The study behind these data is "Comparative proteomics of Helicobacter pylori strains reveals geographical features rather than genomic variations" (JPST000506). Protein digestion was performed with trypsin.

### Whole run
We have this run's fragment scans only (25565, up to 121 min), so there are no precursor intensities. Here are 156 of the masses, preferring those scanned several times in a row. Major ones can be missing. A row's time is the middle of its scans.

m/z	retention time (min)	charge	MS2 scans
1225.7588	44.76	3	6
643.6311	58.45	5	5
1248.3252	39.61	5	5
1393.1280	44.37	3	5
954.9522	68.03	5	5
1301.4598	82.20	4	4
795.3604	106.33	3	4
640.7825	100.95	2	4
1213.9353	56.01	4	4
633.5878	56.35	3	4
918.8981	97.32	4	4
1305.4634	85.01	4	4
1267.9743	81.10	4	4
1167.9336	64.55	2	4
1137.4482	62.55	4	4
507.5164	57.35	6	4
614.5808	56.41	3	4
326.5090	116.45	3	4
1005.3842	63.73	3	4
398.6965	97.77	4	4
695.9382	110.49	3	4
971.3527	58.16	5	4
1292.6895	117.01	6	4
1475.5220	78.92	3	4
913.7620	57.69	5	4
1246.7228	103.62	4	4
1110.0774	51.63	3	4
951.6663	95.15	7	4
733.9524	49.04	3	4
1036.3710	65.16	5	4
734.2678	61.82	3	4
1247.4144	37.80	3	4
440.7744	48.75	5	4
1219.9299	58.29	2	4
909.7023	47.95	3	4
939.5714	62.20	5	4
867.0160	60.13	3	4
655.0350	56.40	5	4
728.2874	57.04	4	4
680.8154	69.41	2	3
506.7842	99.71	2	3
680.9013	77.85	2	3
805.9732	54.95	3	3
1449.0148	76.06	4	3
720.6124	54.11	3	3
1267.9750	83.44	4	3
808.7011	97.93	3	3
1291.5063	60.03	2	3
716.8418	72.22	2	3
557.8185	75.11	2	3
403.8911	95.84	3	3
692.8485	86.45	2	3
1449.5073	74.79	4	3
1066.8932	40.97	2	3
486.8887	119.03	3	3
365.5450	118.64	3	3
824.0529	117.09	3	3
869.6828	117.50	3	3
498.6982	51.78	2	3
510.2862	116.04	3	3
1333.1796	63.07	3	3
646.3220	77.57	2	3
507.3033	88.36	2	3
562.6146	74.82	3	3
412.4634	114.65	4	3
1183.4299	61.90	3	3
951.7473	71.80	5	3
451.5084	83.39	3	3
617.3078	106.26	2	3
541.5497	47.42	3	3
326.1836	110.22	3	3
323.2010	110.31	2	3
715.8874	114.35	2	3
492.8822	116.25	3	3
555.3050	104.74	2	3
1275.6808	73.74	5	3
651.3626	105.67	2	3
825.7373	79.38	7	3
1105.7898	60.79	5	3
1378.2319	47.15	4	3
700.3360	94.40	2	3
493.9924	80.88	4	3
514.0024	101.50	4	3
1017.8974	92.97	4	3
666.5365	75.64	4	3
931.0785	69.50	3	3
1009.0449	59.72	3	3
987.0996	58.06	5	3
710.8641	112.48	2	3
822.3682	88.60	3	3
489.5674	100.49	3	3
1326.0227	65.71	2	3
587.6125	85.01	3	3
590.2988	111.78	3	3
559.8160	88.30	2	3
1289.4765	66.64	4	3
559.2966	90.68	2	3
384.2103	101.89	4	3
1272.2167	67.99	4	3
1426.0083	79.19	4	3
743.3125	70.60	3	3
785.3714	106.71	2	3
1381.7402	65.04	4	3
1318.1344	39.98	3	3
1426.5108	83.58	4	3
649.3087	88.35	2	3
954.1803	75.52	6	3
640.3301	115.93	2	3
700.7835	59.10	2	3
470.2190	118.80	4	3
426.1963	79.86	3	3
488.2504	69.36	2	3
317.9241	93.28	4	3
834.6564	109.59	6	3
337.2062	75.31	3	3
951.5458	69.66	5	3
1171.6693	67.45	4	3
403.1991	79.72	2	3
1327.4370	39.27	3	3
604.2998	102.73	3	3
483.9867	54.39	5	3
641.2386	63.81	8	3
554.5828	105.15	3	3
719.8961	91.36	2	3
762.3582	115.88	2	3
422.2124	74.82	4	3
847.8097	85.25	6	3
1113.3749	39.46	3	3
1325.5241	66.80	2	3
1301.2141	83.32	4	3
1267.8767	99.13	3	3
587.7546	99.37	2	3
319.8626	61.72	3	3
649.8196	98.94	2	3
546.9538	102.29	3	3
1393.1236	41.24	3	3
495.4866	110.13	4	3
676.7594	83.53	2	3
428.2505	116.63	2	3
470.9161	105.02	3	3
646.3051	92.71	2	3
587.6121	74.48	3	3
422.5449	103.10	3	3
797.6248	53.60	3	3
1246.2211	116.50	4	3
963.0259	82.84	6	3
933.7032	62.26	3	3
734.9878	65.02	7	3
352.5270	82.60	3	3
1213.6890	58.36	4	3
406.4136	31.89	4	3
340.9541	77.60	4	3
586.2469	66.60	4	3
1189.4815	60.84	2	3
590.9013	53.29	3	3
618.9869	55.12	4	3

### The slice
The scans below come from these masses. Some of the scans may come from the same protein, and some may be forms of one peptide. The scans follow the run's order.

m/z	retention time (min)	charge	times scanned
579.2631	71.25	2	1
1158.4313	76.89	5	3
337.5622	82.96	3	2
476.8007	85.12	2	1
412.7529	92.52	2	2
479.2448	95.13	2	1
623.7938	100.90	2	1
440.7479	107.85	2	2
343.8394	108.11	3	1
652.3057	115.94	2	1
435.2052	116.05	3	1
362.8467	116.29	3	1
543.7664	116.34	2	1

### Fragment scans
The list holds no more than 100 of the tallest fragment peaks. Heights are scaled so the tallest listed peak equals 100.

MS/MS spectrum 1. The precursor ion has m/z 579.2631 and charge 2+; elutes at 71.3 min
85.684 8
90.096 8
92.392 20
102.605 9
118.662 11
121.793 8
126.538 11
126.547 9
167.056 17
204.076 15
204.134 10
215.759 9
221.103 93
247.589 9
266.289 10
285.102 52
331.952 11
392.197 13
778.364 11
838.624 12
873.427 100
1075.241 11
Possible peptides:
* M[+15.9949]HPGNNVGMGK | 0.90
Marked peaks: y2 204.13, b2-CH4SO 221.10, b2 285.10, y4 392.20, y9 873.43

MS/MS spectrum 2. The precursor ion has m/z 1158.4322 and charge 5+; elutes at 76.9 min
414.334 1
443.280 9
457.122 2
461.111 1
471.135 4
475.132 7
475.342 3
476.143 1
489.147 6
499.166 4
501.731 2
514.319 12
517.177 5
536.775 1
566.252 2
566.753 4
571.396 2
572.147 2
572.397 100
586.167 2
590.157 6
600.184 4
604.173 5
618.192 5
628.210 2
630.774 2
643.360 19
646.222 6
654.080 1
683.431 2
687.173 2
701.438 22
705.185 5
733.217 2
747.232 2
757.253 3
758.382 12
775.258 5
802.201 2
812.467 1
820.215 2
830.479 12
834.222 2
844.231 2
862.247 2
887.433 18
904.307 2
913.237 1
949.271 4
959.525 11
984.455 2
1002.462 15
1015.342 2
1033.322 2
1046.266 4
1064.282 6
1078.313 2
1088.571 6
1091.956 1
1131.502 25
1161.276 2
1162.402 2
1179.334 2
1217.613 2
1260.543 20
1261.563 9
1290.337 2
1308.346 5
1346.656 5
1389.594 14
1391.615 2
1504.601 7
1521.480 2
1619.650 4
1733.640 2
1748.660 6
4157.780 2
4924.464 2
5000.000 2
Possible peptides: no confident match

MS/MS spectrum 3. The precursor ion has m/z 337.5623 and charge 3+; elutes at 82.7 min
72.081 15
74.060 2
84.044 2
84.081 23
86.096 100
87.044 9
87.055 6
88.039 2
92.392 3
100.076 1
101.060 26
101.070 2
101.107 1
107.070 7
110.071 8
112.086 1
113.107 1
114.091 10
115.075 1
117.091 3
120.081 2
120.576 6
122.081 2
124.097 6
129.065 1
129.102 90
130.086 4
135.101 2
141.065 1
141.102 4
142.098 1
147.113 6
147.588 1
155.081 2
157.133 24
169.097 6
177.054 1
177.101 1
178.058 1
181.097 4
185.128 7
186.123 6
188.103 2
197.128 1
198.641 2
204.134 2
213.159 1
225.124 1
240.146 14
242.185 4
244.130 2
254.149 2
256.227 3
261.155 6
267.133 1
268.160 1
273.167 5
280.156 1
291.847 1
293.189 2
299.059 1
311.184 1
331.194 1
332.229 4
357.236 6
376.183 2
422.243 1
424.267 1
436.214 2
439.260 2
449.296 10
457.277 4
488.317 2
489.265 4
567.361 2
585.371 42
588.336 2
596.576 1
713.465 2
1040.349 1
Possible peptides:
* IALKPGVK[+57.0215]K | 0.90
Marked peaks: immonium V 72.08, y1(2+) 74.06, immonium K-NH3 84.08, immonium L/I 86.10, immonium K 101.11, y1-H2O 129.10, y1-NH3 130.09, y1 147.11, internal PG 155.08, a2 157.13, b2 185.13, internal LK 242.19, internal PGV 254.15, y5(2+) 293.19, y2 332.23, y6(2+) 357.24, y8(2+) 449.30, y4 488.32, y5 585.37, y6 713.47

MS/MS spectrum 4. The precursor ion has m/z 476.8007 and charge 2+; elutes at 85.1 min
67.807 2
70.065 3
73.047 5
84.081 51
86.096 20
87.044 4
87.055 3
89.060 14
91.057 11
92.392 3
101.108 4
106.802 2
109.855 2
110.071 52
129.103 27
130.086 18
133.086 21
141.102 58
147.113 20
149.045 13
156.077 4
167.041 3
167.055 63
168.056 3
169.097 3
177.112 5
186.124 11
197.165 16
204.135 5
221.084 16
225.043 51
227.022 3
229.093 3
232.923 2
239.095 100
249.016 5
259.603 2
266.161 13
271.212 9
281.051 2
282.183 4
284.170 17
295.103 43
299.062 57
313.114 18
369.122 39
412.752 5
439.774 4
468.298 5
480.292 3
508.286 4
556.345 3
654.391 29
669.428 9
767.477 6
Possible peptides:
* K[+57.0215]ITGVLHK | 0.50
* [+57.0215]-KITGVLHK | 0.40
Marked peaks (first sequence): immonium K-NH3 84.08, immonium L/I 86.10, immonium K 101.11, immonium H 110.07, y1-H2O 129.10, y1-NH3 130.09, y1 147.11, y2-H2O 266.16, a2 271.21, b2-NH3 282.18, y2 284.17, b5 556.35, y6 654.39, b6 669.43, y7 767.48

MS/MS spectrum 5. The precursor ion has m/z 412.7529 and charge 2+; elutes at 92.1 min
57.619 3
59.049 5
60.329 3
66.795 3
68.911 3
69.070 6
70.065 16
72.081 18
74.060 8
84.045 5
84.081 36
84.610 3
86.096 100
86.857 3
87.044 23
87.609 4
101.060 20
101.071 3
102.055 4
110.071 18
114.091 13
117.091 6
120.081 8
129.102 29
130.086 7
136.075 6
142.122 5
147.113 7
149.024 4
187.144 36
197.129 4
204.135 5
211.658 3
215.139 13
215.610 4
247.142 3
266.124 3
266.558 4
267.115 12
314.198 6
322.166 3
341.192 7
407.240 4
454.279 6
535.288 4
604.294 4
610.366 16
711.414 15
Possible peptides:
* ITGVLH[+57.0215]K | 0.75
Marked peaks: immonium V 72.08, immonium T 74.06, immonium K-NH3 84.08, immonium L/I 86.10, immonium H 110.07, y1-H2O 129.10, y1-NH3 130.09, y1 147.11, a2 187.14, b2-H2O 197.13, b2 215.14, y2 341.19, internal VLH[+57.0215] 407.24, y3 454.28, y5 610.37, y6 711.41

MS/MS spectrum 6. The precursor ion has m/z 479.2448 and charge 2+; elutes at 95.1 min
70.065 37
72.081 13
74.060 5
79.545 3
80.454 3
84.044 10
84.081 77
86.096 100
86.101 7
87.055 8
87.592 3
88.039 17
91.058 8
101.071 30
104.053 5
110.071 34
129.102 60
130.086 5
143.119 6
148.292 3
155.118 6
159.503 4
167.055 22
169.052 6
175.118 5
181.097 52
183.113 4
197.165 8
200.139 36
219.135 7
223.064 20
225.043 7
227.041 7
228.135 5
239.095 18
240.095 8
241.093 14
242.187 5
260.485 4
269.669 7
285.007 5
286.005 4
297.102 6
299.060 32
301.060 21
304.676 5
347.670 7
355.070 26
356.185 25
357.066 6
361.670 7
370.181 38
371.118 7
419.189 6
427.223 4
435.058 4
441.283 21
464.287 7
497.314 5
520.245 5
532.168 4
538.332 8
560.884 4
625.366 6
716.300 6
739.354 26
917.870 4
Possible peptides: unidentified

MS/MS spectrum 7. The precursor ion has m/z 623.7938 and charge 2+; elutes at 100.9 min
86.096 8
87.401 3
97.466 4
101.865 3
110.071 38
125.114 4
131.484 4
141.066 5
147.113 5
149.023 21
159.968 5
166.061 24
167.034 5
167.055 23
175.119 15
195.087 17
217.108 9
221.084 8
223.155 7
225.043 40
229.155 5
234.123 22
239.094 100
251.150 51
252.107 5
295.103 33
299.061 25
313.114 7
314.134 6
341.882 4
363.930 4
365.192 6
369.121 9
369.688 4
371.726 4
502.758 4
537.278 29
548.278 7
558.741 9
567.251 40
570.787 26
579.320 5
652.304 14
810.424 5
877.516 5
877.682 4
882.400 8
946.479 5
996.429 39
Possible peptides:
* IHNTEDGFASR | 0.99
Marked peaks: immonium L/I 86.10, immonium H 110.07, y1 175.12, a2 223.16, b2 251.15, b3 365.19, y5 537.28, y10-NH3(2+) 558.74, y10(2+) 567.25, y6 652.30, y8 882.40, y9 996.43

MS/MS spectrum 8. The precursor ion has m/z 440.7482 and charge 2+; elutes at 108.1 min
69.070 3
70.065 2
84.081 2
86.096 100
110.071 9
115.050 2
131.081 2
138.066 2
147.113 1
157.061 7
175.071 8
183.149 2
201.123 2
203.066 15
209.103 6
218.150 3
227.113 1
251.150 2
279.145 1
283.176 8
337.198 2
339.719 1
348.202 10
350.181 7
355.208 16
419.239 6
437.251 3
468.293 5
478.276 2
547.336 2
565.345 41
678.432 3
Possible peptides:
* SDIPLHAK | 0.99
Marked peaks: immonium P 70.07, immonium K-NH3 84.08, immonium L/I 86.10, immonium H 110.07, y1 147.11, a2 175.07, y2-NH3 201.12, b2 203.07, internal HA 209.10, y2 218.15, internal LH 251.15, y5(2+) 283.18, y3-H2O 337.20, y6(2+) 339.72, internal PLH 348.20, y3 355.21, internal PLHA 419.24, y4 468.29, y5 565.35, y6 678.43

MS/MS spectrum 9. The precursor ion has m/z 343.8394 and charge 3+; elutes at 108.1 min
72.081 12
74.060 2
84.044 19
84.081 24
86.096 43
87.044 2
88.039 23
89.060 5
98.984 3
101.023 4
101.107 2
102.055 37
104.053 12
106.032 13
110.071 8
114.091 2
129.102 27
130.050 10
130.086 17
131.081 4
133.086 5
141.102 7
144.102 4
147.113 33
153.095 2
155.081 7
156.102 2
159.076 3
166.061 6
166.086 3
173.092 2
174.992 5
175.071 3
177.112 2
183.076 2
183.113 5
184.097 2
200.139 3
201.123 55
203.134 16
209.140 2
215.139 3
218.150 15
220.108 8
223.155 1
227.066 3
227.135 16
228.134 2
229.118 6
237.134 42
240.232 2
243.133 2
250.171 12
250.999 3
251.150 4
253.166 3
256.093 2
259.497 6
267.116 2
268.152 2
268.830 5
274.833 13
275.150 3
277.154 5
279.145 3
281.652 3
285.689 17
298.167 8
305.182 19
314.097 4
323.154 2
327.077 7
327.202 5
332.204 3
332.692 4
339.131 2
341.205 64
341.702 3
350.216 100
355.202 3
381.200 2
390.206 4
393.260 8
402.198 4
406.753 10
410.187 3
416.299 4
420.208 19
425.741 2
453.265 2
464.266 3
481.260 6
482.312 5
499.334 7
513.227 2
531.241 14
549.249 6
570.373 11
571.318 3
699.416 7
Possible peptides:
* VHLMEDSAK | 0.99
Marked peaks: immonium V 72.08, y1(2+) 74.06, immonium E-H2O 84.04, immonium K-NH3 84.08, immonium L/I 86.10, immonium D 88.04, immonium K 101.11, immonium E 102.06, immonium M 104.05, immonium H 110.07, y1-H2O 129.10, y1-NH3 130.09, internal SA-CO 131.08, y1 147.11, y3(2+) 153.10, internal SA 159.08, y2-H2O 200.14, y2-NH3 201.12, a2 209.14, y2 218.15, internal HL-CO 223.16, b2 237.13, internal HL 251.15, y3 305.18, b3-H2O 332.20, b3 350.22, y4-H2O 402.20, y4 420.21, a4 453.27, b4 481.26, y5-H2O 531.24, y5 549.25

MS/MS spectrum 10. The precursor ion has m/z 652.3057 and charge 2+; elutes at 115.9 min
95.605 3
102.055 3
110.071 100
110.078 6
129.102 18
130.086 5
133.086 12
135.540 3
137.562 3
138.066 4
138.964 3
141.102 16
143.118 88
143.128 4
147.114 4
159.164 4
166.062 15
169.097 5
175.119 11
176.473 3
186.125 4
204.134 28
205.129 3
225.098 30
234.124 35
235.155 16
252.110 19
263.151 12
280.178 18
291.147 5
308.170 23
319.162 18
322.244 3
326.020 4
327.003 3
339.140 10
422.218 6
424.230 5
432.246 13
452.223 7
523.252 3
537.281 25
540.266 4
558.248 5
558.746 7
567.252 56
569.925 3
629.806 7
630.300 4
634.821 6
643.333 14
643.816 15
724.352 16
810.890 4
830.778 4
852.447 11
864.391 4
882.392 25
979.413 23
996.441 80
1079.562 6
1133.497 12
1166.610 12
Compared with scan 7, the neutral mass is about 57.02 Da heavier. The peaks in common include scan 7's y1, y5, y8, y9 and y10(2+). Shifted by that mass: scan 7's b2 to 308.17, b3 to 422.22.
Possible peptides:
* [+57.0215]-IHNTEDGFASR | 0.75
Marked peaks: immonium E 102.06, immonium H 110.07, a1 143.12, y1 175.12, internal HN 252.11, a2 280.18, b2 308.17, b3 422.22, b4 523.25, y5 537.28, y10-H2O(2+) 558.25, y10-NH3(2+) 558.75, y10(2+) 567.25, y8-H2O 864.39, y8 882.39, y9-NH3 979.41, y9 996.44, y10 1133.50

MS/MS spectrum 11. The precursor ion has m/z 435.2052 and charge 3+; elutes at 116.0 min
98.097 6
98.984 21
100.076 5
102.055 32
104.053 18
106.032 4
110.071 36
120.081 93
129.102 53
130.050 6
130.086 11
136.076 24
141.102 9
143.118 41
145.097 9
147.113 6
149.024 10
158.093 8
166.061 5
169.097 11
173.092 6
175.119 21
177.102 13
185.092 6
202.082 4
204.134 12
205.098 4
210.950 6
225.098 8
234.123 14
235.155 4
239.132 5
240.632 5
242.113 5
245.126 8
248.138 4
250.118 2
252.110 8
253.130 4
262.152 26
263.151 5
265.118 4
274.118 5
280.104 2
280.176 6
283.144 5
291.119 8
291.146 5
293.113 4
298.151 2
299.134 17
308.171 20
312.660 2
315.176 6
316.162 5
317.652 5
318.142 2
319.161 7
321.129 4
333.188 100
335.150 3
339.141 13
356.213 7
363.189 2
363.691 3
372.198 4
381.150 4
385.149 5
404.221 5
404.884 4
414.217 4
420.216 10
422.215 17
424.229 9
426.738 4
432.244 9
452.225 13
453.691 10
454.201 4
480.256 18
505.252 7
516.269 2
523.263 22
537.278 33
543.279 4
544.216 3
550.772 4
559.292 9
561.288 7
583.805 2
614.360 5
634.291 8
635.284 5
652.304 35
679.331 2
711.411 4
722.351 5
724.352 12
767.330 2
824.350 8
Against scan 7, this peptide measures about 57.02 Da heavier. The peaks in common include that scan's y1 and y5. Moved by the same mass: scan 7's b2 to 308.17, b3 to 422.22.
Possible peptides:
* [+57.0215]-IHNTEDGFASR | 0.55
* IH[+57.0215]NTEDGFASR | 0.15
Marked peaks (first sequence): immonium E 102.06, immonium H 110.07, immonium F 120.08, a1 143.12, y1-NH3 158.09, y1 175.12, internal GF-CO 177.10, internal GF 205.10, y4(2+) 240.63, y2-NH3 245.13, internal HN 252.11, b4-H2O(2+) 253.13, y2 262.15, a2 280.18, b2 308.17, y3-H2O 315.18, y3-NH3 316.16, b5-H2O(2+) 317.65, b5-NH3(2+) 318.14, y3 333.19, b3 422.22, y4 480.26, b4-H2O 505.25, b4 523.26, y5 537.28, b5-H2O 634.29, b5-NH3 635.28, b5 652.30, b6 767.33, b7 824.35

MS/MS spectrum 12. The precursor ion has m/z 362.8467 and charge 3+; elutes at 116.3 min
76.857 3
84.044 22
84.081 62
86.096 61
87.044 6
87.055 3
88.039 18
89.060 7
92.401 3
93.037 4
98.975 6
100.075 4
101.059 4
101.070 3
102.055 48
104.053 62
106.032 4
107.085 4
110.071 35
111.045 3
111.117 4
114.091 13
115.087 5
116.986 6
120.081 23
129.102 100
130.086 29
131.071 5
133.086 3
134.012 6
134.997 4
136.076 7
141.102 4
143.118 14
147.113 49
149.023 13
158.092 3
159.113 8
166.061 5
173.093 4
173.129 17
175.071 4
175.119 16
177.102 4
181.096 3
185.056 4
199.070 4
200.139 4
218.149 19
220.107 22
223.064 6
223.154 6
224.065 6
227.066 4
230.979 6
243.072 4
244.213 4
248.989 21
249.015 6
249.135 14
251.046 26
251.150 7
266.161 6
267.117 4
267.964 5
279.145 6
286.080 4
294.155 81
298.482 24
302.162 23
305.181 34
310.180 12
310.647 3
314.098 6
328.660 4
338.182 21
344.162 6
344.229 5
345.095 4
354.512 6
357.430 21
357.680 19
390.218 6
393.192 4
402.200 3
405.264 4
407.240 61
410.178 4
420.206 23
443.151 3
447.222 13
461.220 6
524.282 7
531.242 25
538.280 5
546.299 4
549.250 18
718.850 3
Against scan 9, this peptide measures about 57.02 Da heavier. Recurring here: that scan's y1, y2, y3, y4 and y5. Moved by the same mass: scan 9's b2 to 294.16, b3 to 407.24, b4 to 538.28.
Possible peptides:
* [+57.0215]-VHLMEDSAK | 0.55
* VH[+57.0215]LMEDSAK | 0.15
Marked peaks (first sequence): immonium E-H2O 84.04, immonium K-NH3 84.08, immonium L/I 86.10, immonium D 88.04, immonium E 102.06, immonium M 104.05, immonium H 110.07, a1 129.10, y1-NH3 130.09, y1 147.11, y2-H2O 200.14, y2 218.15, internal HL-CO 223.15, internal HL 251.15, a2 266.16, b2 294.16, y3 305.18, y4-H2O 402.20, b3 407.24, y4 420.21, y5-H2O 531.24, b4 538.28, y5 549.25

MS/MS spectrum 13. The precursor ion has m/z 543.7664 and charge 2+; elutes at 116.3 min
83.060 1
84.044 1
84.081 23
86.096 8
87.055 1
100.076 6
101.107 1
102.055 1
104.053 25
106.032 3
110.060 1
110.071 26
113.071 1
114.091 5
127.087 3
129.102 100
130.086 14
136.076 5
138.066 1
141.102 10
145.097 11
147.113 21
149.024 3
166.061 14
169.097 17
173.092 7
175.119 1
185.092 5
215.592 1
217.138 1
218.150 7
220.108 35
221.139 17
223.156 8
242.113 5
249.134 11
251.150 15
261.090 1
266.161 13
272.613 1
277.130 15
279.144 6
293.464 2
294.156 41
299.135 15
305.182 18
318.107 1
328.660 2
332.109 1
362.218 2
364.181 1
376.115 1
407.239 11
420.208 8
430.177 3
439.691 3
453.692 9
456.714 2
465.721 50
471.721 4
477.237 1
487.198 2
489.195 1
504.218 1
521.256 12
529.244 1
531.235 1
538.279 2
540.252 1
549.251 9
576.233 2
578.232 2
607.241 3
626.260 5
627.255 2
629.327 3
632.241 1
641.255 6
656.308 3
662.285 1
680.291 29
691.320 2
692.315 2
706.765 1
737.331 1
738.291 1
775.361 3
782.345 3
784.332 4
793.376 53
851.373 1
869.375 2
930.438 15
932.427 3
Compared with scan 9, the neutral mass is about 57.02 Da heavier. Shared peaks include scan 9's y1, y2, y3, y4 and y5. Shifted by that mass: scan 9's b2 to 294.16, b3 to 407.24, b4 to 538.28.
Possible peptides:
* [+57.0215]-VHLMEDSAK | 0.80
Marked peaks: immonium E-H2O 84.04, immonium K-NH3 84.08, immonium L/I 86.10, immonium K 101.11, immonium E 102.06, immonium M 104.05, immonium H 110.07, a1 129.10, y1-NH3 130.09, y1 147.11, y2 218.15, internal HL-CO 223.16, internal HL 251.15, internal ME 261.09, a2 266.16, b2 294.16, y3 305.18, internal EDS 332.11, internal MED 376.12, b3 407.24, y4 420.21, y8-H2O(2+) 456.71, y8(2+) 465.72, y5-H2O 531.24, b4 538.28, y5 549.25, y6-H2O 662.29, y6 680.29, y7-H2O 775.36, b6 782.35, y7 793.38, b7-H2O 851.37, b7 869.38, y8 930.44

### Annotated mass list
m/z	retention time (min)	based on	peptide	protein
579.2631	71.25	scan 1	M[+15.9949]HPGNNVGMGK	rpmA
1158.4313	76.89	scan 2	unlabelled	-
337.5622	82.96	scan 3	IALKPGVK[+57.0215]K	Uncharacterized protein (A0AAE7DVU3)
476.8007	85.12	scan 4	K[+57.0215]ITGVLHK (site uncertain)	recA
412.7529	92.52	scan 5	ITGVLH[+57.0215]K (uncertain)	recA, if the peptide is right
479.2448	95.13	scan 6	unlabelled	-
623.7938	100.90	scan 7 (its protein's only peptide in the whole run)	IHNTEDGFASR	ureH (rests on one peptide)
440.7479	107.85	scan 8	SDIPLHAK	acnB
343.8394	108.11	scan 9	VHLMEDSAK	Hemolysin (A0A1Q2RUL0)
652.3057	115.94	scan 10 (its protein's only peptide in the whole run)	[+57.0215]-IHNTEDGFASR (uncertain)	ureH, if the peptide is right (rests on one peptide)
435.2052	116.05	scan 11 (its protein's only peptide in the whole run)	[+57.0215]-IHNTEDGFASR (uncertain)	ureH, if the peptide is right (rests on one peptide)
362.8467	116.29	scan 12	[+57.0215]-VHLMEDSAK (uncertain)	Hemolysin (A0A1Q2RUL0), if the peptide is right
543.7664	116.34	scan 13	[+57.0215]-VHLMEDSAK (uncertain)	Hemolysin (A0A1Q2RUL0), if the peptide is right